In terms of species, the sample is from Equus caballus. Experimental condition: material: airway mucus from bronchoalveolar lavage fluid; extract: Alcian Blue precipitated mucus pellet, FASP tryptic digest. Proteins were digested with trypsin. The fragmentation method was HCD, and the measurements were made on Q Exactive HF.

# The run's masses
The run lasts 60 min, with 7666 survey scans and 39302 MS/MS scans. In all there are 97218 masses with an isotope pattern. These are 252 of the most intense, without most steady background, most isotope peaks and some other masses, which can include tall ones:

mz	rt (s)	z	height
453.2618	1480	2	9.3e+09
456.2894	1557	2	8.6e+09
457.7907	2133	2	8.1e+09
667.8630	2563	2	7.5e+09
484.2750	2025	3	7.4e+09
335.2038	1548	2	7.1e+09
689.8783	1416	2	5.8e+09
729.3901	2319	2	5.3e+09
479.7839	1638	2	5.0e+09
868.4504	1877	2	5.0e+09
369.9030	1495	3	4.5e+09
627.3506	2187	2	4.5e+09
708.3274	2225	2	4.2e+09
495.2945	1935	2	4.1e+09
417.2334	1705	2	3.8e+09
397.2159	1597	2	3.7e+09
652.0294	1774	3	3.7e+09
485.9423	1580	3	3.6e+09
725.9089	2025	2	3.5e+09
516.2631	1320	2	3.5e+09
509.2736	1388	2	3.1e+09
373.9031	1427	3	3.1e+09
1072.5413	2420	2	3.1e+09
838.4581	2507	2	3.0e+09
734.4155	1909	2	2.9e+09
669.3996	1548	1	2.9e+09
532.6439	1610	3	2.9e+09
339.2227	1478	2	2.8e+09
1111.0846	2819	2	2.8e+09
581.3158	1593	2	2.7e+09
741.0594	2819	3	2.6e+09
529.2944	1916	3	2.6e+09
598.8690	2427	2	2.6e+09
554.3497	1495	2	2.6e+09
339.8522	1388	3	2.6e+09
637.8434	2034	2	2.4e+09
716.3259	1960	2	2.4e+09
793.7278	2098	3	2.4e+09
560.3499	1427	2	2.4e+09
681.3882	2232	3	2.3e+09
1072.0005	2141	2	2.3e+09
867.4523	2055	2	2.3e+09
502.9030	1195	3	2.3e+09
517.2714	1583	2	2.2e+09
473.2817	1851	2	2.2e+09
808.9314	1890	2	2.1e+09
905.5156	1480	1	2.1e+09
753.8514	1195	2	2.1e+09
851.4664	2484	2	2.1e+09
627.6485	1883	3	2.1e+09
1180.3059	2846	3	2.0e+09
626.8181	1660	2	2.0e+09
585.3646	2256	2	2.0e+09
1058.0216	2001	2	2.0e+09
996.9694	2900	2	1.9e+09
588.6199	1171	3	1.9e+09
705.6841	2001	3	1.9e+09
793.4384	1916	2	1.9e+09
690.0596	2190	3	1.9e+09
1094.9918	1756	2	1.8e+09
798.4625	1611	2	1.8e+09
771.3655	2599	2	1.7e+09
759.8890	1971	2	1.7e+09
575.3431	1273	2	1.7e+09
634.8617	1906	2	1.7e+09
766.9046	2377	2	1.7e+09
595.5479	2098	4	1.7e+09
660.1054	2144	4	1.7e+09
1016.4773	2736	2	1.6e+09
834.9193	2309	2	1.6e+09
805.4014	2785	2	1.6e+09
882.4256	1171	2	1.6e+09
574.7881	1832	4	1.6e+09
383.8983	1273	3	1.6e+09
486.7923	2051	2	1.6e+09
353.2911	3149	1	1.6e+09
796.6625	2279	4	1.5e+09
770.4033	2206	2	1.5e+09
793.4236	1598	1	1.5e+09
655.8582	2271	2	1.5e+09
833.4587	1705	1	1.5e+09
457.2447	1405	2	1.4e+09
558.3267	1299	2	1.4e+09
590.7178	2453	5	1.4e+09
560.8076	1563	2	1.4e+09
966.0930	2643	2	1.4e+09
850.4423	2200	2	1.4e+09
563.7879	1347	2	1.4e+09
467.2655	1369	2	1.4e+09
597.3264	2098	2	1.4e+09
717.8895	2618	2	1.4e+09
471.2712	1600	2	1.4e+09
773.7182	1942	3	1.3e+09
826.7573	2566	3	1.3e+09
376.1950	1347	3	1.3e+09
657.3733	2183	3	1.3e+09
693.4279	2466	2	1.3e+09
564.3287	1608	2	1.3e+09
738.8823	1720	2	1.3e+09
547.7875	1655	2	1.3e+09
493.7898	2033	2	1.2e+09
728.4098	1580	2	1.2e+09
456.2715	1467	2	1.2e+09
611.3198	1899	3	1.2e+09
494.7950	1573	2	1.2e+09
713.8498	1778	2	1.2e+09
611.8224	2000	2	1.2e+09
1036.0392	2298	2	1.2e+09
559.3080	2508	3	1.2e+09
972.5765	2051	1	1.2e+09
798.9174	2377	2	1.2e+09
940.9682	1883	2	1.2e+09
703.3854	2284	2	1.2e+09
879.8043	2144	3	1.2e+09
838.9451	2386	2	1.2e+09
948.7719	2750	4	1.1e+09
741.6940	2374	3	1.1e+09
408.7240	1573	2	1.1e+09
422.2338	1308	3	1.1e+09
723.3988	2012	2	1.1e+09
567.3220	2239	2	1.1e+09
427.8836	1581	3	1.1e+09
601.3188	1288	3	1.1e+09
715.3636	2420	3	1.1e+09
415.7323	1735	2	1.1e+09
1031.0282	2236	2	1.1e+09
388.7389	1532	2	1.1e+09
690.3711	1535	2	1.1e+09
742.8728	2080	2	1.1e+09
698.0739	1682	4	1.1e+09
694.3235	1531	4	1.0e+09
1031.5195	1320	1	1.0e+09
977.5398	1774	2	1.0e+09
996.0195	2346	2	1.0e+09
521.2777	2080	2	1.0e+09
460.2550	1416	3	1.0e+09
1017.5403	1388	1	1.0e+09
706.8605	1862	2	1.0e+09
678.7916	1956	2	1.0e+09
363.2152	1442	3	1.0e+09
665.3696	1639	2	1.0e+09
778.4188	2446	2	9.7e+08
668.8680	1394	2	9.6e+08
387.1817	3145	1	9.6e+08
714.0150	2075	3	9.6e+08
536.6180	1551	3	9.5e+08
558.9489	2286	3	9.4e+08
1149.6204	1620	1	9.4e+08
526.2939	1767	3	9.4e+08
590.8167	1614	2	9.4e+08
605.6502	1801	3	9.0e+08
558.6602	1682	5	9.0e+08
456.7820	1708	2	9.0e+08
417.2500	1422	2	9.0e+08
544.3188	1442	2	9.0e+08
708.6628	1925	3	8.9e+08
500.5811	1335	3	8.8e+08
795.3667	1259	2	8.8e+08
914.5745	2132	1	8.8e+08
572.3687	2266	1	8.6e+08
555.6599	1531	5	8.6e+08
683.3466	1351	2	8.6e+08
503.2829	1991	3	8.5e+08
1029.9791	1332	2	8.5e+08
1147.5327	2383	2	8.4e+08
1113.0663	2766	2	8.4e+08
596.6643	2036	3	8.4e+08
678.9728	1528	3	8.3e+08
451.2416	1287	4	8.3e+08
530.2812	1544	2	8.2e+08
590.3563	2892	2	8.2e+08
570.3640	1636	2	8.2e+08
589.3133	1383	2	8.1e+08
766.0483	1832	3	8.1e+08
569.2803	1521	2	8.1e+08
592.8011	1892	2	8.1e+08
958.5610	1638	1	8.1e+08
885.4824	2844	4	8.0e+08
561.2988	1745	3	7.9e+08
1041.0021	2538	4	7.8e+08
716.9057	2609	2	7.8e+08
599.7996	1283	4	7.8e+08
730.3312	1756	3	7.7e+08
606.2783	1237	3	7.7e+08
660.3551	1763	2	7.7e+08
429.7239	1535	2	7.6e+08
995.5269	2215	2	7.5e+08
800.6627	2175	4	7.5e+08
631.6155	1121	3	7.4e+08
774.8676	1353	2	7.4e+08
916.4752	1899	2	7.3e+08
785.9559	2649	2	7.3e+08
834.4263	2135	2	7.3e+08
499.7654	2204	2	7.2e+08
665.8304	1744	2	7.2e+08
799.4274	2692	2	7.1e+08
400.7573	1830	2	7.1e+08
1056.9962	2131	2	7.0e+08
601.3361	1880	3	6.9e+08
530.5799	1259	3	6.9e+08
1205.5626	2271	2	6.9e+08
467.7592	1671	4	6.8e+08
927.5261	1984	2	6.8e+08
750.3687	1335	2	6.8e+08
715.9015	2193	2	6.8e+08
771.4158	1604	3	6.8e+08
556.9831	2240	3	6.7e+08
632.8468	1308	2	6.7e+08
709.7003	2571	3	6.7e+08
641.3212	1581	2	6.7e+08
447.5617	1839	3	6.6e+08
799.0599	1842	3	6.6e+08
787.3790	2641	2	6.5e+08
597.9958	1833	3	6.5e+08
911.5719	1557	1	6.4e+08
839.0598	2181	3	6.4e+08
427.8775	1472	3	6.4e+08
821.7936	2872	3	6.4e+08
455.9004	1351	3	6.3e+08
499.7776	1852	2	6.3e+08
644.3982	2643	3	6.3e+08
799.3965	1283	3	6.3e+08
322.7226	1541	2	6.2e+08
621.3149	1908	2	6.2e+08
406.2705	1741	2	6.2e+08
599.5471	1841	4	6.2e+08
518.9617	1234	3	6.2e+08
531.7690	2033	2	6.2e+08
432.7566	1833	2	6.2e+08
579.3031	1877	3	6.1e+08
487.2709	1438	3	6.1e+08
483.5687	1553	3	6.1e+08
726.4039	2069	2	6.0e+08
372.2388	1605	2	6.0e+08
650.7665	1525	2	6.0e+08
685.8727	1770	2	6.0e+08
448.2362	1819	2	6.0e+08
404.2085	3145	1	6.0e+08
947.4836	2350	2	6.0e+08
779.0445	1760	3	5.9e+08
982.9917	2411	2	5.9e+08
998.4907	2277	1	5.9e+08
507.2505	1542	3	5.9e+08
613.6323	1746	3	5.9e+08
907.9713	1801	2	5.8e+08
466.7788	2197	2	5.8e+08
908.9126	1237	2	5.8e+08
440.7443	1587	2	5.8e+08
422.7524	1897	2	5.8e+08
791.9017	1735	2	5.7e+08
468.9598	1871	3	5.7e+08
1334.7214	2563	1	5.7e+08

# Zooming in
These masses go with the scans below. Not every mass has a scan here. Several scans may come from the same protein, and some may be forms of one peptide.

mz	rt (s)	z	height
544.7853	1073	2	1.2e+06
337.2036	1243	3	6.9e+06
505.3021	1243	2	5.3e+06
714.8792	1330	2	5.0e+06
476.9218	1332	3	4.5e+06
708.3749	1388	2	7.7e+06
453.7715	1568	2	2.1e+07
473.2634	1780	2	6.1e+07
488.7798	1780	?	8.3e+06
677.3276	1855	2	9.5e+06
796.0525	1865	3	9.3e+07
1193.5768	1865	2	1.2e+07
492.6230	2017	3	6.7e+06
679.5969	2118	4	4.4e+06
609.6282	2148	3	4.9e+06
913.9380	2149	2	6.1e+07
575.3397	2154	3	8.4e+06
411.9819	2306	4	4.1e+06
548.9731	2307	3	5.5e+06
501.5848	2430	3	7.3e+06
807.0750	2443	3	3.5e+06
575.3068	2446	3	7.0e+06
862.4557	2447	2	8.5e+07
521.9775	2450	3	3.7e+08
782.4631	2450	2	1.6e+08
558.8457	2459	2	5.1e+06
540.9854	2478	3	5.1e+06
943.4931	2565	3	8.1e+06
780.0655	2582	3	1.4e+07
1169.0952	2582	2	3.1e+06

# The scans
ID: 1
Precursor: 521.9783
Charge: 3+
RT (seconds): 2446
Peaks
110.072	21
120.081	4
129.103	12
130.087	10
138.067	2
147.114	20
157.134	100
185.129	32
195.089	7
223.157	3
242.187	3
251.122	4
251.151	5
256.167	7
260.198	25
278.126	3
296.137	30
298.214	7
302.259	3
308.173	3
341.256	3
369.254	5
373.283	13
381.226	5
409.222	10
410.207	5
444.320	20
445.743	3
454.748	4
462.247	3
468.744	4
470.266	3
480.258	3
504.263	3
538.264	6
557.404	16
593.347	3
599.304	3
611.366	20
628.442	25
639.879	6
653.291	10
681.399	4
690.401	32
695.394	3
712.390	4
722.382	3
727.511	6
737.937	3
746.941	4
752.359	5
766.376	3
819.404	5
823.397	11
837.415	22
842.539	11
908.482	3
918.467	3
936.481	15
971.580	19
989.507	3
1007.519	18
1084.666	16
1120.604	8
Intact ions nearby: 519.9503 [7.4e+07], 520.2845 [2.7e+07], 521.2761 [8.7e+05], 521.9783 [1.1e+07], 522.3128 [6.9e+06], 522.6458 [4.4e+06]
Explained peaks: 147.11 = y1 +K, 260.20 = y2 +L, 373.28 = y3 +L, 444.32 = y4 +A, 557.40 = y5 +L, 628.44 = y6 +A, 727.51 = y7 +V, 842.54 = y8 +D, 971.58 = y9 +E, 1084.67 = y10 +L, 611.37 = y11++ +H, 639.88 = y12++ +G, 690.40 = y13++ +T, 746.94 = y14++ +L, 185.13 = b2 +AL, 480.26 = b5 +TGH, 593.35 = b6 +L, 722.38 = b7 +E, 837.42 = b8 +D, 936.48 = b9 +V, 468.74 = b9++, 1007.52 = b10 +A, 504.26 = b10++, 1120.60 = b11 +L, 129.10 = y1-H2O, 130.09 = y1-NH3, 242.19 = y2-H2O, 681.40 = y13-H2O++, 737.94 = y14-H2O++, 462.25 = b5-H2O, 819.40 = b8-H2O, 410.21 = b8-H2O++, 918.47 = b9-H2O, 989.51 = b10-H2O, 157.13 = a2, 908.48 = a9, 195.09 = internal GH, 223.16 = internal HL-CO, 251.15 = internal HL, 256.17 = internal ALA, 278.13 = internal TGH-H2O, 296.14 = internal TGH, 298.21 = internal LAL, 308.17 = internal GHL, 369.25 = internal ALAL, 409.22 = internal LTGH, 110.07 = Imm-H
Top candidate: ALTGHLEDVALALLK - 99%
Protein: Annexin A1 (ANXA1, Q8HZM6)

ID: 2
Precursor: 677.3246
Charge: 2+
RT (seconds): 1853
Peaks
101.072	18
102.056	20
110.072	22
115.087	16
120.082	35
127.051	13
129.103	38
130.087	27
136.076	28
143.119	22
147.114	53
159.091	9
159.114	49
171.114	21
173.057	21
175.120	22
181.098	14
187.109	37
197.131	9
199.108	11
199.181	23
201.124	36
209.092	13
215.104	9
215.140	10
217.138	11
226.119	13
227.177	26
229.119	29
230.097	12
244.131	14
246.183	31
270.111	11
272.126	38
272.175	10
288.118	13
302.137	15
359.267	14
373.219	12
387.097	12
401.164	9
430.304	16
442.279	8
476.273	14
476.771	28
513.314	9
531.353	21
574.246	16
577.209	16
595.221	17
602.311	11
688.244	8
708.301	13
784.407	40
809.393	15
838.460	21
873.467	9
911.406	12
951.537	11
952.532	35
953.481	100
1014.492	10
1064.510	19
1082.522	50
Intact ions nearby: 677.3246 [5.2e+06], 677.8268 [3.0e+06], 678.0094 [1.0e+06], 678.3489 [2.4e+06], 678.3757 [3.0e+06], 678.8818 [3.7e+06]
Explained peaks: 147.11 = y1 +K, 246.18 = y2 +V, 359.27 = y3 +I, 430.30 = y4 +A, 531.35 = y5 +T, 838.46 = y7 +C[Carbamidomethyl]F, 953.48 = y8 +N[Deamidated], 1082.52 = y9 +E, 173.06 = b2 +GD, 272.13 = b3 +V, 401.16 = b4 +E, 129.10 = y1-H2O, 130.09 = y1-NH3, 1064.51 = y9-H2O, 244.13 = a3, 102.06 = Imm-E, 120.08 = Imm-F
Top candidate: GDVEN[Deamidated]C[Carbamidomethyl]FTAIVK - 99%
Protein: Annexin A1 (ANXA1, Q8HZM6)

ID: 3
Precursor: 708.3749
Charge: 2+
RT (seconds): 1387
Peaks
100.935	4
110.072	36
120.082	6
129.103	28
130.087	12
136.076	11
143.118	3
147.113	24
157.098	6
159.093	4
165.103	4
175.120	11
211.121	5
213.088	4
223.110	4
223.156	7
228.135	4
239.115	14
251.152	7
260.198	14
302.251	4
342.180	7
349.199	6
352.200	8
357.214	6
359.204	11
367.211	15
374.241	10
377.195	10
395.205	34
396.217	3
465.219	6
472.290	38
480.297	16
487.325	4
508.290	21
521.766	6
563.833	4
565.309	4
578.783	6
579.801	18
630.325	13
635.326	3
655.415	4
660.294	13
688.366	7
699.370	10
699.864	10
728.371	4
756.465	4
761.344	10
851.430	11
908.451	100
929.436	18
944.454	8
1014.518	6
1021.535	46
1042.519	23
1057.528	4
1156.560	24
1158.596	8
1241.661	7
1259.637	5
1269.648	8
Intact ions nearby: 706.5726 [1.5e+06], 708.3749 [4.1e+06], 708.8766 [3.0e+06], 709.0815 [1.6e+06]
Explained peaks: 175.12 = y1 +R, 359.20 = y3 +PS, 472.29 = y4 +L, 688.37 = y6 +TD, 851.43 = y7 +Y, 908.45 = y8 +G, 1021.54 = y9 +I, 1158.60 = y10 +H, 579.80 = y10++, 1259.64 = y11 +T, 630.33 = y11++, 157.10 = b2 +GV, 395.21 = b4 +TH, 508.29 = b5 +I, 565.31 = b6 +G, 728.37 = b7 +Y, 944.45 = b9 +TD, 1057.53 = b10 +L, 342.18 = y3-NH3, 377.20 = b4-H2O, 129.10 = a2, 367.21 = a4, 480.30 = a5, 699.37 = prec-H2O++, 211.12 = internal TH-CO, 223.16 = internal HI-CO, 239.12 = internal TH, 251.15 = internal HI, 352.20 = internal THI, 110.07 = Imm-H, 136.08 = Imm-Y
Top candidate: GVTHIGYTDLPSR - 99%
Protein: NAD(P) transhydrogenase, mitochondrial (NNT, A0A3Q2HMT7)

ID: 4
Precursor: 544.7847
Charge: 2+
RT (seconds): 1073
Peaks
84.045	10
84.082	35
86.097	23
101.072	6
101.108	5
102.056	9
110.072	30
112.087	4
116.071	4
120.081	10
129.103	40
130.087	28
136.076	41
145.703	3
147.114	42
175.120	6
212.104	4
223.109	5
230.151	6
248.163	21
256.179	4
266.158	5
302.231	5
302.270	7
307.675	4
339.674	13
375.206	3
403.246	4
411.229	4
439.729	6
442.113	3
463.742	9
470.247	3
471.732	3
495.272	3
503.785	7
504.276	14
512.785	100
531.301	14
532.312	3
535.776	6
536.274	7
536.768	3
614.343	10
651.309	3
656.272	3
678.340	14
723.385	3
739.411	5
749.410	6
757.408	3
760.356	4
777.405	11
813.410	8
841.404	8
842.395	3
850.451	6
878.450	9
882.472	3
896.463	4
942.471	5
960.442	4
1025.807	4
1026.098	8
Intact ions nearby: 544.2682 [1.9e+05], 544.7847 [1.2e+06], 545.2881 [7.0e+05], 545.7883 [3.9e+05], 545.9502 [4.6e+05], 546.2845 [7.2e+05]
Explained peaks: 147.11 = y1 +K, 248.16 = y2 +T, 411.23 = y3 +Y, 256.18 = b2 +RV, 403.25 = b3 +F, 531.30 = b4 +Q, 266.16 = b4++, 678.34 = b5 +M[Oxidation], 339.67 = b5++, 841.40 = b6 +Y, 942.47 = b7 +T, 471.73 = b7++, 129.10 = y1-H2O, 130.09 = y1-NH3, 230.15 = y2-H2O, 614.34 = b5-CH4SO, 777.41 = b6-CH4SO, 878.45 = b7-CH4SO, 813.41 = a6, 512.79 = prec-CH4SO++, 535.78 = prec-H2O++, 536.27 = prec-NH3++, 375.21 = internal VFQ, 84.05 = Imm-Q-NH3, 84.08 = Imm-K-NH3, 101.07 = Imm-Q, 101.11 = Imm-K, 112.09 = Imm-R-NH3, 120.08 = Imm-F, 136.08 = Imm-Y
Top candidate: RVFQM[Oxidation]YTK - 99%
Protein: Annexin A1 (ANXA1, Q8HZM6)

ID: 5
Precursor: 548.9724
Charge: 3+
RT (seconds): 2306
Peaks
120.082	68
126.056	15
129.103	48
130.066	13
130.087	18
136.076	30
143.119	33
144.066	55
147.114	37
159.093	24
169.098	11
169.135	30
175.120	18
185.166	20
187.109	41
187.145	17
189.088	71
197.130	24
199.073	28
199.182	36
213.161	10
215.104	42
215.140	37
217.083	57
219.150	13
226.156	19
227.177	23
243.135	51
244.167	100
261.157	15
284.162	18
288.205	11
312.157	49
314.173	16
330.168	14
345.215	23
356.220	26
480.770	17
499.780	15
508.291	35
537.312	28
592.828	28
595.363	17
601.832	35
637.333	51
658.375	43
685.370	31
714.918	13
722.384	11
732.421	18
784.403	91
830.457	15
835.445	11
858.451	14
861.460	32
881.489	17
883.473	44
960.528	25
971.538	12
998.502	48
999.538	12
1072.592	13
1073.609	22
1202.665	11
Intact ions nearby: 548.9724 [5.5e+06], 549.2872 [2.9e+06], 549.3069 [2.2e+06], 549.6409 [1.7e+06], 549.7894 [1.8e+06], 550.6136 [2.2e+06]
Explained peaks: 147.11 = y1 +K, 244.17 = y2 +P, 345.22 = y3 +T, 595.36 = y5 +HL, 732.42 = y6 +H, 861.46 = y7 +E, 960.53 = y8 +V, 480.77 = y8++, 1073.61 = y9 +L, 537.31 = y9++, 1202.67 = y10 +E, 601.83 = y10++, 658.38 = y11++ +L, 714.92 = y12++ +L, 217.08 = b2 +DT, 330.17 = b3 +L, 129.10 = y1-H2O, 130.09 = y1-NH3, 226.16 = y2-H2O, 592.83 = y10-H2O++, 199.07 = b2-H2O, 312.16 = b3-H2O, 189.09 = a2, 356.22 = internal LLE
Top candidate: DTLLELVEHHLTPK - 99%
Protein: Tumor necrosis factor alpha-induced protein 8-like protein 2 (TNFAIP8L2, F7DLW1)

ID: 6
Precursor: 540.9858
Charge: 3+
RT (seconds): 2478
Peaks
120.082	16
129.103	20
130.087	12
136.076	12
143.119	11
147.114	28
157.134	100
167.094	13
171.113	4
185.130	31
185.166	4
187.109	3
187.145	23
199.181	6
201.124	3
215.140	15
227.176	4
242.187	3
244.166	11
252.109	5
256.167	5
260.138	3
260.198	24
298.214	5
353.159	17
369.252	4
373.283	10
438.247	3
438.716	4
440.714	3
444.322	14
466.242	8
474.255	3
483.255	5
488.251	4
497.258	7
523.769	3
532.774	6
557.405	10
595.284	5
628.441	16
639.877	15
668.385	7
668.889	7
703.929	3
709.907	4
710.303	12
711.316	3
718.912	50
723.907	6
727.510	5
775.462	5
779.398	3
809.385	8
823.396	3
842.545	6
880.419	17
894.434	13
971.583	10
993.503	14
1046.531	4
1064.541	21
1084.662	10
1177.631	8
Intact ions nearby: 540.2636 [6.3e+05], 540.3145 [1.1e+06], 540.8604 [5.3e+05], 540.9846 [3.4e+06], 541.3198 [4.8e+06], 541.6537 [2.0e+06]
Relative to scan 1, the neutral mass is about 57.02 Da heavier. Recurring here: scan 1's y3, y4, y5, y6, y7, y8, y9 and y10. Moved by the same mass, divided by the ion's charge: that scan's b8 to 894.43, b9 to 993.50, b9++ to 497.26, b10 to 1064.54, b10++ to 532.77.
Explained peaks: 147.11 = y1 +K, 260.20 = y2 +L, 373.28 = y3 +L, 187.15 = y3++, 444.32 = y4 +A, 557.41 = y5 +L, 628.44 = y6 +A, 727.51 = y7 +V, 842.55 = y8 +D, 971.58 = y9 +E, 1084.66 = y10 +L, 639.88 = y11++ +H[Carbamidomethyl], 668.39 = y12++ +G, 718.91 = y13++ +T, 775.46 = y14++ +L, 185.13 = b2 +AL, 894.43 = b8, 993.50 = b9 +V, 497.26 = b9++, 1064.54 = b10 +A, 532.77 = b10++, 1177.63 = b11 +L, 129.10 = y1-H2O, 130.09 = y1-NH3, 242.19 = y2-H2O, 709.91 = y13-H2O++, 260.14 = b5-H2O++, 438.72 = b8-H2O++, 488.25 = b9-H2O++, 1046.53 = b10-H2O, 523.77 = b10-H2O++, 157.13 = a2, 143.12 = internal VA-CO, 171.11 = internal VA, 199.18 = internal LL-CO, 215.14 = internal LT, 227.18 = internal LL, 252.11 = internal GH[Carbamidomethyl], 256.17 = internal ALA, 298.21 = internal LAL, 353.16 = internal TGH[Carbamidomethyl], 369.25 = internal ALAL, 466.24 = internal LTGH[Carbamidomethyl], 668.89 = y12++ M+1
Top candidate: ALTGH[Carbamidomethyl]LEDVALALLK - 90%
Protein: Annexin A1 (ANXA1, Q8HZM6)

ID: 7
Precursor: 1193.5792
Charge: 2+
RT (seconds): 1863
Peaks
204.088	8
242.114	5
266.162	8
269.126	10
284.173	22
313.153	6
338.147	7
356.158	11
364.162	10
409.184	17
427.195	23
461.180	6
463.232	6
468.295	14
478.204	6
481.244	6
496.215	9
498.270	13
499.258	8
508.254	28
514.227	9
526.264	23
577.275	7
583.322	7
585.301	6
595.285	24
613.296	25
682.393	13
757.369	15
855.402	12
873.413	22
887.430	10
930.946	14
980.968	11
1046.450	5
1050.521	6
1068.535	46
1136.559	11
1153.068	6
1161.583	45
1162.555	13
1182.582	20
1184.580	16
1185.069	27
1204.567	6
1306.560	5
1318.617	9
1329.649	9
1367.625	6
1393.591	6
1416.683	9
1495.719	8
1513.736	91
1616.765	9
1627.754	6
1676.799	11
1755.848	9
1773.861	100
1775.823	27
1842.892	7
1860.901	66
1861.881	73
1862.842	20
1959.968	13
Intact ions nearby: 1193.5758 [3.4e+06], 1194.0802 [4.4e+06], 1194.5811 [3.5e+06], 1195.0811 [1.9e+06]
Explained peaks: 284.17 = y2 +HK, 468.30 = y4 +AL, 583.32 = y5 +D, 682.39 = y6 +V, 1068.54 = y10, 1182.58 = y11 +N, 1329.65 = y12 +F, 1416.68 = y13 +S, 1513.74 = y14 +P, 757.37 = y14++, 1676.80 = y15 +Y, 1773.86 = y16 +P, 887.43 = y16++, 1860.90 = y17 +S, 930.95 = y17++, 1959.97 = y18 +V, 1136.56 = y22++, 269.13 = b4, 356.16 = b5 +S, 427.20 = b6 +A, 526.26 = b7 +V, 613.30 = b8 +S, 873.41 = b10 +PY, 1204.57 = b13 +PSF, 1318.62 = b14 +N, 266.16 = y2-H2O, 1050.52 = y10-H2O, 1495.72 = y14-H2O, 1755.85 = y16-H2O, 338.15 = b5-H2O, 409.18 = b6-H2O, 508.25 = b7-H2O, 595.29 = b8-H2O, 855.40 = b10-H2O, 498.27 = a7, 585.30 = a8, 1184.58 = prec-H2O++, 1185.07 = prec-NH3++, 242.11 = internal PGS, 313.15 = internal PGSA
Top candidate: GGPGSAVSPYPSFNPSSDVDALHK - 99%
Protein: Annexin A1 (ANXA1, Q8HZM6)

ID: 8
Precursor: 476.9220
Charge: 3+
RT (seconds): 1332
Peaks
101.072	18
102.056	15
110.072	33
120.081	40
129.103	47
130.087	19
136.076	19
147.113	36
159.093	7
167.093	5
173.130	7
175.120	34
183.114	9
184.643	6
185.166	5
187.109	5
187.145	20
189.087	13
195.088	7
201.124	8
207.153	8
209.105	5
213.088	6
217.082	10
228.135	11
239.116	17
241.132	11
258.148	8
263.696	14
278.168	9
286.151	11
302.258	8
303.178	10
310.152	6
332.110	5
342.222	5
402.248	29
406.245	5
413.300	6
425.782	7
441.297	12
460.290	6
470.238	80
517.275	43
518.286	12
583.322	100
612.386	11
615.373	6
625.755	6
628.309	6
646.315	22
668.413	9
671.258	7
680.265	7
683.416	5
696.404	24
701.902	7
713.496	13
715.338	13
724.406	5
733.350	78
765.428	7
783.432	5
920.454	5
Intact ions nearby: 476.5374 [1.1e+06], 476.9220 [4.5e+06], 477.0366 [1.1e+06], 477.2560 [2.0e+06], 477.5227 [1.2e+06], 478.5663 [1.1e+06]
Explained peaks: 175.12 = y1 +R, 303.18 = y2 +Q, 402.25 = y3 +V, 517.28 = y4 +D, 646.32 = y5 +E, 733.35 = y6 +S, 470.24 = b4, 583.32 = b5 +L, 696.40 = b6 +L, 783.43 = b7 +S, 286.15 = y2-NH3, 628.31 = y5-H2O, 715.34 = y6-H2O, 241.13 = b2-NH3, 765.43 = b7-H2O, 668.41 = a6, 173.13 = internal LS-CO, 183.11 = internal LS-H2O, 189.09 = internal SE-CO, 201.12 = internal LS, 213.09 = internal PD, 217.08 = internal SE, 228.14 = internal VQ, 332.11 = internal SED, 101.07 = Imm-Q, 102.06 = Imm-E
Top candidate: TRPDLLSEDVQR - 99%
Protein: Rho guanine nucleotide exchange factor 1 (ARHGEF1, A0A3Q2GZS0)

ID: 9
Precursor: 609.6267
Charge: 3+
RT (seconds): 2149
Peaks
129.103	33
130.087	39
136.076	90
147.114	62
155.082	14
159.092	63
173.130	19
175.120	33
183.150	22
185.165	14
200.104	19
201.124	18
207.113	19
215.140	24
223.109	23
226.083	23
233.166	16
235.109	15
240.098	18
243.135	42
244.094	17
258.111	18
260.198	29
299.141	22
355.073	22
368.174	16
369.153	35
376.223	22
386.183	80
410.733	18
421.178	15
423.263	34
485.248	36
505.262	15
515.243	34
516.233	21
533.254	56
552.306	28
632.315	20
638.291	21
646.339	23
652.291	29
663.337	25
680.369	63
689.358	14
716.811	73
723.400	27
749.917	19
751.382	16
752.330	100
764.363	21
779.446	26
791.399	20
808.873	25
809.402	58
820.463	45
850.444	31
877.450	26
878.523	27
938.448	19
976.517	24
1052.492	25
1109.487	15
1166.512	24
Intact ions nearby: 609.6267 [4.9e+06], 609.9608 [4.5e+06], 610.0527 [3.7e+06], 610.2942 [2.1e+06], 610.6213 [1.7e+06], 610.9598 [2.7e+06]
Explained peaks: 147.11 = y1 +K, 260.20 = y2 +I, 423.26 = y3 +Y, 552.31 = y4 +E, 680.37 = y5 +Q, 809.40 = y6 +E, 938.45 = y7 +E, 1052.49 = y8 +N, 200.10 = b2 +QA, 386.18 = b3 +W, 533.25 = b4 +F, 646.34 = b5 +I, 129.10 = y1-H2O, 130.09 = y1-NH3, 663.34 = y5-NH3, 791.40 = y6-H2O, 368.17 = b3-H2O, 369.15 = b3-NH3, 515.24 = b4-H2O, 516.23 = b4-NH3, 505.26 = a4, 215.14 = internal IE-CO, 226.08 = internal EN-H2O, 240.10 = internal EQ-H2O, 243.14 = internal IE, 244.09 = internal EN, 258.11 = internal EQ, 136.08 = Imm-Y, 159.09 = Imm-W
Top candidate: QAWFIENEEQEYIK - 99%
Protein: Annexin A1 (ANXA1, Q8HZM6)

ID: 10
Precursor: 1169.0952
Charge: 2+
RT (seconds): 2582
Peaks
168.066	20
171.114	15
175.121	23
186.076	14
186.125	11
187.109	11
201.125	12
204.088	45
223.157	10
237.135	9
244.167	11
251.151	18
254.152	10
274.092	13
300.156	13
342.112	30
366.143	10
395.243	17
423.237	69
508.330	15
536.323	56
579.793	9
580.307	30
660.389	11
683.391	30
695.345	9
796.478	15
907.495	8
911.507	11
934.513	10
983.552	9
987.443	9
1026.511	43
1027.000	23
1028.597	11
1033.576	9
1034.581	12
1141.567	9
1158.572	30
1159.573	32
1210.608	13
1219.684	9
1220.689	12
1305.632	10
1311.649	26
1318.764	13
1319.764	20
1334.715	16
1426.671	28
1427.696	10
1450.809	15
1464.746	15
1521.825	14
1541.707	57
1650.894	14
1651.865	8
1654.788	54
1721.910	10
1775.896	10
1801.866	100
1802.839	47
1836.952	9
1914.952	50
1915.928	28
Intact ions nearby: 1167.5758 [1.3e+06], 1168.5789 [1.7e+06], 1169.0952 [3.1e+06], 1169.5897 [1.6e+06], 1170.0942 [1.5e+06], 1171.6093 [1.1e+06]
Explained peaks: 175.12 = y1 +R, 580.31 = y4 +ELY, 695.35 = y5 +D, 907.50 = y7 +VL, 1210.61 = y10 +SSE, 1311.65 = y11 +T, 1426.67 = y12 +D, 1541.71 = y13 +D, 1654.79 = y14 +I, 1801.87 = y15 +F, 1914.95 = y16 +L, 1026.51 = y17++ +H, 187.11 = b2 +SV, 423.24 = b4 +VH, 536.32 = b5 +L, 683.39 = b6 +F, 796.48 = b7 +I, 911.51 = b8 +D, 395.24 = a4, 508.33 = a5, 223.16 = internal HL-CO, 237.14 = internal VH, 251.15 = internal HL
Top candidate: SVVHLFIDDTSSEVLDELYR - 99%
Protein: Tumor necrosis factor alpha-induced protein 8-like protein 2 (TNFAIP8L2, F7DLW1)

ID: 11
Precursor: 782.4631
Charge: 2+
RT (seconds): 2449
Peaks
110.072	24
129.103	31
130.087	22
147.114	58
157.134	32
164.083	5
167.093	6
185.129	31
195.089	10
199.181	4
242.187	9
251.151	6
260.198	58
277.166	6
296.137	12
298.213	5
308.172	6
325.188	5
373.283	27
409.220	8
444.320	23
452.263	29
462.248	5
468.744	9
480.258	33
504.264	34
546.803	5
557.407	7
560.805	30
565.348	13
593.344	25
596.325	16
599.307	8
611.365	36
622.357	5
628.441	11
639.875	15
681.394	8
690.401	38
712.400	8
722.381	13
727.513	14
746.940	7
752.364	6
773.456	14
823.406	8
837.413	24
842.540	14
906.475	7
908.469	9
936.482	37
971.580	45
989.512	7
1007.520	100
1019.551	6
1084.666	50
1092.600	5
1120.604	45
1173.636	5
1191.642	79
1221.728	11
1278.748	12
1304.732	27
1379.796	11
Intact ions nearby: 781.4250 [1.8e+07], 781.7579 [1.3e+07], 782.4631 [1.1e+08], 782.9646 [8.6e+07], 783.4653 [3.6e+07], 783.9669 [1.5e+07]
The same neutral mass as scan 1, in a different charge state and at about the same time. The peaks in common include that scan's y7, y8, y9, y10, y11++, y12++, y13++ and y14++.
Explained peaks: 147.11 = y1 +K, 260.20 = y2 +L, 373.28 = y3 +L, 444.32 = y4 +A, 557.41 = y5 +L, 628.44 = y6 +A, 727.51 = y7 +V, 842.54 = y8 +D, 971.58 = y9 +E, 1084.67 = y10 +L, 1221.73 = y11 +H, 611.37 = y11++, 1278.75 = y12 +G, 639.88 = y12++, 1379.80 = y13 +T, 690.40 = y13++, 746.94 = y14++ +L, 185.13 = b2 +AL, 480.26 = b5 +TGH, 593.34 = b6 +L, 722.38 = b7 +E, 837.41 = b8 +D, 936.48 = b9 +V, 468.74 = b9++, 1007.52 = b10 +A, 504.26 = b10++, 1120.60 = b11 +L, 560.81 = b11++, 1191.64 = b12 +A, 596.33 = b12++, 1304.73 = b13 +L, 129.10 = y1-H2O, 130.09 = y1-NH3, 242.19 = y2-H2O, 681.39 = y13-H2O++, 325.19 = b4-H2O, 462.25 = b5-H2O, 989.51 = b10-H2O, 1173.64 = b12-H2O, 157.13 = a2, 452.26 = a5, 565.35 = a6, 773.46 = prec-H2O++, 167.09 = internal GH-CO, 195.09 = internal GH, 251.15 = internal HL, 296.14 = internal TGH, 298.21 = internal LAL, 308.17 = internal GHL, 409.22 = internal LTGH, 110.07 = Imm-H
Top candidate: ALTGHLEDVALALLK - 99%
Protein: Annexin A1 (ANXA1, Q8HZM6)

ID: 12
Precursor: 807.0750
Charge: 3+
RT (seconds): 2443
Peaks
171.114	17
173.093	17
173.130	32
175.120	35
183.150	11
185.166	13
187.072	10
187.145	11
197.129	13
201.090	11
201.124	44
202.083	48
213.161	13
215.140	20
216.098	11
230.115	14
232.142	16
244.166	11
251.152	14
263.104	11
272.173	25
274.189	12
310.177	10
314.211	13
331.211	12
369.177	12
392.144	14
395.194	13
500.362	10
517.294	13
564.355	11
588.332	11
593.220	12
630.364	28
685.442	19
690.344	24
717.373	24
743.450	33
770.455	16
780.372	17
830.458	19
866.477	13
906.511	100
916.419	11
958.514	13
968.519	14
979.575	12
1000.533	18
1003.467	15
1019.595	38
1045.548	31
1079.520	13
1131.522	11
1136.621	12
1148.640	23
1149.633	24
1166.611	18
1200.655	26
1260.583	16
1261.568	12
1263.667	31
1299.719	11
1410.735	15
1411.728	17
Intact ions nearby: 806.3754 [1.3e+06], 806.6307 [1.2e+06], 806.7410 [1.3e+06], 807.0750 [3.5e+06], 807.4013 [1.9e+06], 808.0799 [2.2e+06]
Explained peaks: 175.12 = y1 +R, 232.14 = y2 +G, 331.21 = y3 +V, 517.29 = y4 +W, 588.33 = y5 +A, 717.37 = y6 +E, 830.46 = y7 +L, 958.51 = y8 +Q, 1045.55 = y9 +S, 201.12 = b3++ +RLM, 690.34 = b6 +GMT, 1003.47 = b9 +PSE, 1131.52 = b10 +Q, 1260.58 = b11 +E
Top candidate: RLMGMTPSEQELSQLEAWVGR selected as M+1 - 99%
Protein: Rho guanine nucleotide exchange factor 1 (ARHGEF1, A0A3Q2GZS0)

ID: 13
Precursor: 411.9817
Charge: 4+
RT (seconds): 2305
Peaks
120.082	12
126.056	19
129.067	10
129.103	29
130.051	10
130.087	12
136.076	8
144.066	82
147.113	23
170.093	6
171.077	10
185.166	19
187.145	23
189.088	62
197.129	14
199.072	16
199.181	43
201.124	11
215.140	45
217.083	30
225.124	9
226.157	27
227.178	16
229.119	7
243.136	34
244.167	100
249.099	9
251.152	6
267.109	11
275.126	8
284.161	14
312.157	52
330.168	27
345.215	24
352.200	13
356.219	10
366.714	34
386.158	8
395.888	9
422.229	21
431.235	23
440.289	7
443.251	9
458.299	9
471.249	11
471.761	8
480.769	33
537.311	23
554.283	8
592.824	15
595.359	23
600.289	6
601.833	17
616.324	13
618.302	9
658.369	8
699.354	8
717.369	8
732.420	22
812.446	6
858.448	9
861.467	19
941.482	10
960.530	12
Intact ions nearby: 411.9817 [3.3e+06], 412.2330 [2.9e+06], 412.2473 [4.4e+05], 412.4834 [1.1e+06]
The same neutral mass as scan 5, in a different charge state and at about the same time. The peaks in common include that scan's y5, y6, y7, y8, y8++, y9++, y10++ and y11++.
Explained peaks: 147.11 = y1 +K, 244.17 = y2 +P, 345.22 = y3 +T, 458.30 = y4 +L, 595.36 = y5 +H, 732.42 = y6 +H, 366.71 = y6++, 861.47 = y7 +E, 431.24 = y7++, 960.53 = y8 +V, 480.77 = y8++, 537.31 = y9++ +L, 601.83 = y10++ +E, 658.37 = y11++ +L, 217.08 = b2 +DT, 330.17 = b3 +L, 443.25 = b4 +L, 129.10 = y1-H2O, 130.09 = y1-NH3, 226.16 = y2-H2O, 440.29 = y4-H2O, 422.23 = y7-H2O++, 471.76 = y8-H2O++, 592.82 = y10-H2O++, 199.07 = b2-H2O, 312.16 = b3-H2O, 554.28 = b5-H2O, 189.09 = a2, 187.15 = internal TL-CO, 197.13 = internal TL-H2O, 199.18 = internal LL-CO, 201.12 = internal VE-CO, 215.14 = internal TL, 225.12 = internal LE-H2O, 227.18 = internal LL, 229.12 = internal VE, 243.14 = internal LE, 249.10 = internal EH-H2O, 251.15 = internal HL, 267.11 = internal EH, 275.13 = internal HH, 352.20 = internal HLT, 356.22 = internal LLE, 471.25 = internal ELVE
Top candidate: DTLLELVEHHLTPK - 99%
Protein: Tumor necrosis factor alpha-induced protein 8-like protein 2 (TNFAIP8L2, F7DLW1)

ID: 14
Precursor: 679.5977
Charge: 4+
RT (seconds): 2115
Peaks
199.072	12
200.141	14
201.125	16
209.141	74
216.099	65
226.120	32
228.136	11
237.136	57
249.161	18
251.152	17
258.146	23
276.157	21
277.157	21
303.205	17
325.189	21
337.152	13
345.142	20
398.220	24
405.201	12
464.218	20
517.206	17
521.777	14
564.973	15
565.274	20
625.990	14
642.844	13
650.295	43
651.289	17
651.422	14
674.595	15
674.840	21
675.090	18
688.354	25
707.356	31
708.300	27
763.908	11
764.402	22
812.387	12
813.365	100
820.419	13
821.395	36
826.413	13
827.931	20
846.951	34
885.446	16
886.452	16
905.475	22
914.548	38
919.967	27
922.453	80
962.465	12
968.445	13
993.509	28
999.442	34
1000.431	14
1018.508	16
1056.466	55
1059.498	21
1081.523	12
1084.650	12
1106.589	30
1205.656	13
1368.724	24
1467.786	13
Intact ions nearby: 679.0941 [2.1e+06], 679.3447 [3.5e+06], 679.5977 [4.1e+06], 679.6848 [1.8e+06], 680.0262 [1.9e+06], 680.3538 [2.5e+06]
Explained peaks: 276.16 = y2 +EK, 405.20 = y3 +E, 708.30 = y6 +STD, 821.40 = y7 +I, 922.45 = y8 +T, 1059.50 = y9 +H, 1018.51 = y17++, 826.41 = y21+++, 237.14 = b2 +HV, 565.27 = b5 +AEQ, 905.48 = b8 +LLN, 521.78 = b9++ +H, 642.84 = b11++ +LE, 707.36 = b12++ +E, 763.91 = b13++ +I, 827.93 = b14++ +Q, 258.15 = y2-H2O, 209.14 = a2, 674.60 = prec-H2O++++, 674.84 = prec-NH3++++, 675.09 = prec-NH3++++ M+1
Top candidate: HVAEQLLNHLEEIQHTISTDEEK selected as M+2 - 99%
Protein: Rho guanine nucleotide exchange factor 1 (ARHGEF1, A0A3Q2GZS0)

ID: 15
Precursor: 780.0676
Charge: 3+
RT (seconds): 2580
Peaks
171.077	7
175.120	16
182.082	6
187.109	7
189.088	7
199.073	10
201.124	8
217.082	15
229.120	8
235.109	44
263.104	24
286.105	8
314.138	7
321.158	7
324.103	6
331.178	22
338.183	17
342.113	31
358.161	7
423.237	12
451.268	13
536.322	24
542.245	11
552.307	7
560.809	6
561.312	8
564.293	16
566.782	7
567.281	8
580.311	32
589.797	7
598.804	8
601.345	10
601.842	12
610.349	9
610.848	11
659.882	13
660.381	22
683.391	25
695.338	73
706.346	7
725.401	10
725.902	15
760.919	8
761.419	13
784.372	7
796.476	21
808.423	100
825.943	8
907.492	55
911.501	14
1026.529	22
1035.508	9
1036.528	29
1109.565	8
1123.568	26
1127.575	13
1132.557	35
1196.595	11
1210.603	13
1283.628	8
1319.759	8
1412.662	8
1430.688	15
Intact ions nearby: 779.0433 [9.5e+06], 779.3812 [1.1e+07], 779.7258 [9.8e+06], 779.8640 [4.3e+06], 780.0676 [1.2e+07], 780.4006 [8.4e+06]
Explained peaks: 175.12 = y1 +R, 338.18 = y2 +Y, 451.27 = y3 +L, 580.31 = y4 +E, 695.34 = y5 +D, 808.42 = y6 +L, 907.49 = y7 +V, 1036.53 = y8 +E, 1123.57 = y9 +S, 1210.60 = y10 +S, 187.11 = b2 +SV, 423.24 = b4 +VH, 536.32 = b5 +L, 683.39 = b6 +F, 796.48 = b7 +I, 911.50 = b8 +D, 1026.53 = b9 +D, 1127.58 = b10 +T, 564.29 = b10++, 1430.69 = b13 +SSE, 321.16 = y2-NH3, 1109.57 = b10-H2O, 1196.60 = b11-H2O, 598.80 = b11-H2O++, 1283.63 = b12-H2O, 171.08 = internal TS-H2O, 189.09 = internal TS, 199.07 = internal DT-H2O, 201.12 = internal ID-CO, 217.08 = internal DT, 229.12 = internal ID, 358.16 = internal LDE
Top candidate: SVVHLFIDDTSSEVLDELYR selected as M+1 - 99%
Protein: Tumor necrosis factor alpha-induced protein 8-like protein 2 (TNFAIP8L2, F7DLW1)

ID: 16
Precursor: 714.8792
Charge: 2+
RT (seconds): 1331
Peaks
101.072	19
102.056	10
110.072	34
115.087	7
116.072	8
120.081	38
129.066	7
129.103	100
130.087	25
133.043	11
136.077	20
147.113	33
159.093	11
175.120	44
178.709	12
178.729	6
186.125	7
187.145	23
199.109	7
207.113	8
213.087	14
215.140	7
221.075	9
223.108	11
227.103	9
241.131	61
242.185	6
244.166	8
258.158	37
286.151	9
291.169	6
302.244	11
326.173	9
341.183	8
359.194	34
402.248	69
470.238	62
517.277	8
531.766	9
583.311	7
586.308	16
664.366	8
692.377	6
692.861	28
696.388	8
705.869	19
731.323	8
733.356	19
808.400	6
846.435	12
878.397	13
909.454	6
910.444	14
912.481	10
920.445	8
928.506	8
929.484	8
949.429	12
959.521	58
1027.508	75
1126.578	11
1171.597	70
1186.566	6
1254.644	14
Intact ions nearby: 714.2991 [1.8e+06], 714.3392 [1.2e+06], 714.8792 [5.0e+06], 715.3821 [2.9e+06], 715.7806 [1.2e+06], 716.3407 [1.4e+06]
The same neutral mass as scan 8, at another charge and at about the same time. Recurring here: scan 8's b4, y1, y3, y4 and y6.
Explained peaks: 175.12 = y1 +R, 402.25 = y3 +VQ, 517.28 = y4 +D, 733.36 = y6 +SE, 846.44 = y7 +L, 959.52 = y8 +L, 1171.60 = y10 +PD, 586.31 = y10++, 258.16 = b2 +TR, 470.24 = b4 +PD, 912.48 = b8, 1027.51 = b9 +D, 1126.58 = b10 +V, 1254.64 = b11 +Q, 286.15 = y2-NH3, 241.13 = b2-NH3, 705.87 = prec-H2O++, 213.09 = internal PD, 326.17 = internal PDL, 101.07 = Imm-Q, 102.06 = Imm-E
Top candidate: TRPDLLSEDVQR - 99%
Protein: Rho guanine nucleotide exchange factor 1 (ARHGEF1, A0A3Q2GZS0)

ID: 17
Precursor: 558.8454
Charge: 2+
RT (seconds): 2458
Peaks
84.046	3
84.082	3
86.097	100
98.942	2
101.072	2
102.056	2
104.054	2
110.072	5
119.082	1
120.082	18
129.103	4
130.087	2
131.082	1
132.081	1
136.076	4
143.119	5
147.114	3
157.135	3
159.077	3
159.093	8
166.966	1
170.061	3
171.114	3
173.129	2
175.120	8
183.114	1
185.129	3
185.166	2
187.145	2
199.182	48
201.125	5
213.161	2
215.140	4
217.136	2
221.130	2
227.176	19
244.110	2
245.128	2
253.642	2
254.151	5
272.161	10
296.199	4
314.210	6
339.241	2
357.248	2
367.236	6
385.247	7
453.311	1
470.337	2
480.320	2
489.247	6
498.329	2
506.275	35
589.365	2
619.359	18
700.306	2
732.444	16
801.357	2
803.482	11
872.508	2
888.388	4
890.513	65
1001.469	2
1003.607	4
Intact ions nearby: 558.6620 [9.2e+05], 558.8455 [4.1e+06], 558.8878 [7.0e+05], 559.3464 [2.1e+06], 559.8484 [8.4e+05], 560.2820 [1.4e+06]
Explained peaks: 175.12 = y1 +R, 506.28 = y4 +PFS, 619.36 = y5 +L, 732.44 = y6 +L, 803.48 = y7 +A, 890.51 = y8 +S, 1003.61 = y9 +L, 227.18 = b2 +LL, 314.21 = b3 +S, 385.25 = b4 +A, 498.33 = b5 +L, 245.13 = y2-NH3, 489.25 = y4-NH3, 872.51 = y8-H2O, 296.20 = b3-H2O, 367.24 = b4-H2O, 480.32 = b5-H2O, 199.18 = a2, 470.34 = a5, 131.08 = internal SA-CO, 157.14 = internal AL-CO, 159.08 = internal SA, 173.13 = internal LS-CO, 183.11 = internal LS-H2O, 185.13 = internal AL, 201.13 = internal LS, 254.15 = internal LSA-H2O, 272.16 = internal LSA, 86.10 = Imm-L/I, 120.08 = Imm-F
Top candidate: LLSALLPFSR - 99%
Protein: Rho guanine nucleotide exchange factor 1 (ARHGEF1, A0A3Q2GZS0)

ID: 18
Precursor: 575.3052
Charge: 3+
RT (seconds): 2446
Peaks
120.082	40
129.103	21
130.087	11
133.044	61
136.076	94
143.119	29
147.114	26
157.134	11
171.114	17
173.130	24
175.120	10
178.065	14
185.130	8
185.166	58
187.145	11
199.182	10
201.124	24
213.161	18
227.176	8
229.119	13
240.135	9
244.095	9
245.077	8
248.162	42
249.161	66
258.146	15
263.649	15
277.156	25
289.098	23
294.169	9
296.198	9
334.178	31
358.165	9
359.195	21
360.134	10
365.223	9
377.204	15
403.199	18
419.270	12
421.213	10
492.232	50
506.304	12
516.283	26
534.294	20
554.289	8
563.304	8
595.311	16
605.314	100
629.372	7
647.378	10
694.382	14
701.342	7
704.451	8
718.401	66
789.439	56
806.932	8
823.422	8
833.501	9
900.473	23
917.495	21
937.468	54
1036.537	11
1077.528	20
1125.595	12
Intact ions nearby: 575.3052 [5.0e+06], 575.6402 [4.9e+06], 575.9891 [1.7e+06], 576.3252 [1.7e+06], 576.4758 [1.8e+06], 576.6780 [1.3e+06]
Explained peaks: 147.11 = y1 +K, 248.16 = y2 +T, 377.20 = y3 +E, 492.23 = y4 +D, 605.31 = y5 +L, 718.40 = y6 +I, 789.44 = y7 +A, 917.50 = y8 +Q, 1077.53 = y9 +C[Carbamidomethyl], 277.16 = b2 +LY, 334.18 = b3 +G, 534.29 = b5 +IS, 647.38 = b6 +L, 129.10 = y1-H2O, 130.09 = y1-NH3, 359.20 = y3-H2O, 900.47 = y8-NH3, 516.28 = b5-H2O, 629.37 = b6-H2O, 249.16 = a2, 143.12 = internal GI-CO, 157.13 = internal AI-CO, 171.11 = internal GI, 173.13 = internal IS-CO, 185.13 = internal AI, 199.18 = internal IL-CO, 201.12 = internal IS, 227.18 = internal IL, 229.12 = internal LD, 240.14 = internal GIS-H2O, 245.08 = internal DE, 258.15 = internal GIS, 289.10 = internal C[Carbamidomethyl]Q, 358.17 = internal LDE, 360.13 = internal C[Carbamidomethyl]QA, 421.21 = internal YGIS, 133.04 = Imm-C(cam), 136.08 = Imm-Y
Top candidate: LYGISLC[Carbamidomethyl]QAILDETK - 99%
Protein: Annexin A1 (ANXA1, Q8HZM6)

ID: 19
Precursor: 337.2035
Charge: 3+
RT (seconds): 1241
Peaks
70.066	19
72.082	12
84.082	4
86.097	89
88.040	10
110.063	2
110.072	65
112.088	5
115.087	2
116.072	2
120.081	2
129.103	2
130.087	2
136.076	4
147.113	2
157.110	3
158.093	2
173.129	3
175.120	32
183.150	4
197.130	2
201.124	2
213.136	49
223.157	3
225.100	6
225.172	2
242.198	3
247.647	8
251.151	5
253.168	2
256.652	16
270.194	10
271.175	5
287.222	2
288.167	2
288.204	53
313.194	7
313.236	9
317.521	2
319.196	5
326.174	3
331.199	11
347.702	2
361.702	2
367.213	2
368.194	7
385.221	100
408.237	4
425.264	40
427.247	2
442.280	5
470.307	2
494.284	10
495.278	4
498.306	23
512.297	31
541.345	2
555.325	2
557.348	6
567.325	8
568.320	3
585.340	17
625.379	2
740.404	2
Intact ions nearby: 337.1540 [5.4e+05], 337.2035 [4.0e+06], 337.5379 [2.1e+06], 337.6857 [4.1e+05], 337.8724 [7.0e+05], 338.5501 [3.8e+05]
Explained peaks: 175.12 = y1 +R, 288.20 = y2 +L, 425.26 = y3 +H, 213.14 = y3++, 512.30 = y4 +S, 256.65 = y4++, 625.38 = y5 +L, 313.19 = y5++, 740.40 = y6 +D, 427.25 = y7++ +L, 270.19 = b2 +RL, 385.22 = b3 +D, 498.31 = b4 +L, 585.34 = b5 +S, 361.70 = b6++ +H, 157.11 = y1-H2O, 158.09 = y1-NH3, 271.18 = y2-NH3, 408.24 = y3-NH3, 494.28 = y4-H2O, 247.65 = y4-H2O++, 253.17 = b2-NH3, 367.21 = b3-H2O, 368.19 = b3-NH3, 567.33 = b5-H2O, 242.20 = a2, 470.31 = a4, 557.35 = a5, 331.20 = prec-H2O+++, 173.13 = internal LS-CO, 201.12 = internal LS, 223.16 = internal HL-CO, 225.10 = internal SH, 251.15 = internal HL, 86.10 = Imm-L/I, 88.04 = Imm-D, 110.07 = Imm-H, 112.09 = Imm-R-NH3
Top candidate: RLDLSHLR - 99%
Protein: Rho guanine nucleotide exchange factor 1 (ARHGEF1, A0A3Q2GZS0)

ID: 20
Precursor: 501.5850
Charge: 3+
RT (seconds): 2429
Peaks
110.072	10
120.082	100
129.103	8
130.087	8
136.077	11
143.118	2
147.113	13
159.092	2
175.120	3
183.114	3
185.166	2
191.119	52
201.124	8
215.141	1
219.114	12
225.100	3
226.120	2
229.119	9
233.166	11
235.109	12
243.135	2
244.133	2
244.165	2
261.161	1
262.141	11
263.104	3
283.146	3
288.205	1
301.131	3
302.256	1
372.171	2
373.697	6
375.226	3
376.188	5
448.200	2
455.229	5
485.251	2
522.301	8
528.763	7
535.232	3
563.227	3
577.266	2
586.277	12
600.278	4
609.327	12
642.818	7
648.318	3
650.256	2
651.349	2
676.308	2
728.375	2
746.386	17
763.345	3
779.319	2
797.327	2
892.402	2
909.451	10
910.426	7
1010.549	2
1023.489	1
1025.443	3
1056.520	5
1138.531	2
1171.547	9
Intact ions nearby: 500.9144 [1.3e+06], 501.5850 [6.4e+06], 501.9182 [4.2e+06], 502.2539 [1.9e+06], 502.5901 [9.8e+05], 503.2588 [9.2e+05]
Explained peaks: 147.11 = y1 +K, 262.14 = y2 +D, 375.23 = y3 +L, 609.33 = y5 +SF, 746.39 = y6 +H, 373.70 = y6++, 909.45 = y7 +Y, 455.23 = y7++, 1056.52 = y8 +F, 528.76 = y8++, 1171.55 = y9 +D, 586.28 = y9++, 642.82 = y10++ +I, 219.11 = b2 +AF, 129.10 = y1-H2O, 130.09 = y1-NH3, 244.13 = y2-H2O, 728.38 = y6-H2O, 577.27 = y9-H2O++, 191.12 = a2, 201.12 = internal ID-CO, 225.10 = internal HS, 229.12 = internal ID, 233.17 = internal FI-CO, 235.11 = internal SF, 261.16 = internal FI, 263.10 = internal DF, 301.13 = internal YH, 372.17 = internal HSF, 376.19 = internal FID, 448.20 = internal FYH, 485.25 = internal HSFL, 535.23 = internal FYHS, 563.23 = internal DFYH, 110.07 = Imm-H, 120.08 = Imm-F, 136.08 = Imm-Y
Top candidate: AFIDFYHSFLDK - 99%
Protein: Rho guanine nucleotide exchange factor 1 (ARHGEF1, A0A3Q2GZS0)

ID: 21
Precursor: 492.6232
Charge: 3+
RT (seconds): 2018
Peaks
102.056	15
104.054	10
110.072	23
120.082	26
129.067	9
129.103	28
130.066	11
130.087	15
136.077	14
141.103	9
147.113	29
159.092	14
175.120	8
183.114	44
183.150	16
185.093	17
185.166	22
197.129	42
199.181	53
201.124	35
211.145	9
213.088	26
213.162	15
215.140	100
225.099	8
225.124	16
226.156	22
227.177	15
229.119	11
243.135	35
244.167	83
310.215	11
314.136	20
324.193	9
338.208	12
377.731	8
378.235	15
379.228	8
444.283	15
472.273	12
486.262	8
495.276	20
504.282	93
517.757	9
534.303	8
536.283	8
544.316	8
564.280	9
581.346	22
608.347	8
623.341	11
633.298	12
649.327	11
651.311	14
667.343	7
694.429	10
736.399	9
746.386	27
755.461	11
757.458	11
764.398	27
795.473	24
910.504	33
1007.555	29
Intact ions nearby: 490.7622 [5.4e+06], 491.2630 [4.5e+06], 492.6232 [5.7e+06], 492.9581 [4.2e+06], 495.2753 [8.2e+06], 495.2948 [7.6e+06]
Explained peaks: 147.11 = y1 +K, 244.17 = y2 +P, 444.28 = y4 +SL, 581.35 = y5 +H, 694.43 = y6 +L, 795.47 = y7 +T, 910.50 = y8 +D, 1007.56 = y9 +P, 504.28 = y9++, 243.14 = b2 +EL, 129.10 = y1-H2O, 130.09 = y1-NH3, 226.16 = y2-H2O, 495.28 = y9-H2O++, 225.12 = b2-H2O, 338.21 = b3-H2O, 102.06 = a1, 215.14 = a2, 183.11 = internal SL-H2O, 183.15 = internal LP-CO, 185.09 = internal PD-CO, 199.18 = internal LI-CO, 201.12 = internal SL, 211.15 = internal LP, 213.09 = internal PD, 225.10 = internal HS, 227.18 = internal LI, 314.14 = internal PDT, 564.28 = internal PDTLH, 651.31 = internal PDTLHS, 110.07 = Imm-H
Top candidate: ELILPDTLHSLPK - 99%
Protein: Rho guanine nucleotide exchange factor 1 (ARHGEF1, A0A3Q2GZS0)

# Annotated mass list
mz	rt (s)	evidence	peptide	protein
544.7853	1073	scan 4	RVFQM[Oxidation]YTK	ANXA1
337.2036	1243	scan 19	RLDLSHLR	ARHGEF1
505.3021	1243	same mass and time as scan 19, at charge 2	RLDLSHLR	ARHGEF1
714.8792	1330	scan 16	TRPDLLSEDVQR	ARHGEF1
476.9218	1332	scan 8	TRPDLLSEDVQR	ARHGEF1
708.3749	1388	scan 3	GVTHIGYTDLPSR	NNT
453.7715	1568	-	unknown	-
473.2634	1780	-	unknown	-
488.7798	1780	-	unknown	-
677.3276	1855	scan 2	GDVEN[Deamidated]C[Carbamidomethyl]FTAIVK	ANXA1
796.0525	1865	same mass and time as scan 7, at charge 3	GGPGSAVSPYPSFNPSSDVDALHK	ANXA1
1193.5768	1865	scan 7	GGPGSAVSPYPSFNPSSDVDALHK	ANXA1
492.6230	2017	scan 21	ELILPDTLHSLPK	ARHGEF1
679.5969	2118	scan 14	HVAEQLLNHLEEIQHTISTDEEK selected as M+2	ARHGEF1
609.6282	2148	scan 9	QAWFIENEEQEYIK	ANXA1
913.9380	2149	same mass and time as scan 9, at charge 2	QAWFIENEEQEYIK	ANXA1
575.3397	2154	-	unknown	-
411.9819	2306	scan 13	DTLLELVEHHLTPK	TNFAIP8L2
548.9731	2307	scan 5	DTLLELVEHHLTPK	TNFAIP8L2
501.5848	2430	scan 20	AFIDFYHSFLDK	ARHGEF1
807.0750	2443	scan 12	RLMGMTPSEQELSQLEAWVGR selected as M+1	ARHGEF1
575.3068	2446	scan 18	LYGISLC[Carbamidomethyl]QAILDETK	ANXA1
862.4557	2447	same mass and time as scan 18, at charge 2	LYGISLC[Carbamidomethyl]QAILDETK	ANXA1
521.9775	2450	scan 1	ALTGHLEDVALALLK	ANXA1
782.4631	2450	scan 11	ALTGHLEDVALALLK	ANXA1
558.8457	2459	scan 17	LLSALLPFSR	ARHGEF1
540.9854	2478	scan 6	ALTGH[Carbamidomethyl]LEDVALALLK	ANXA1
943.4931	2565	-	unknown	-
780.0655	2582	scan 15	SVVHLFIDDTSSEVLDELYR selected as M+1	TNFAIP8L2
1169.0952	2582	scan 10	SVVHLFIDDTSSEVLDELYR	TNFAIP8L2

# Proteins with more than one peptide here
- Scans 1, 2, 4, 6, 7, 9, 11 and 18: 6 peptides of Annexin A1 (ANXA1, Q8HZM6). These scans cover residues 10-23, 30-53, 99-113, 235-242, 258-269 and 318-332 of its 346 residues.
- Scans 5, 10, 13 and 15: 2 peptides of Tumor necrosis factor alpha-induced protein 8-like protein 2 (TNFAIP8L2, F7DLW1). These scans cover residues 25-44 and 125-138 of its 184 residues.
- Scans 8, 12, 14, 16, 17, 19, 20 and 21: 7 peptides of Rho guanine nucleotide exchange factor 1 (ARHGEF1, A0A3Q2GZS0). These scans cover residues 96-107, 126-137, 162-182, 193-215, 461-473, 682-689 and 868-877 of its 1040 residues.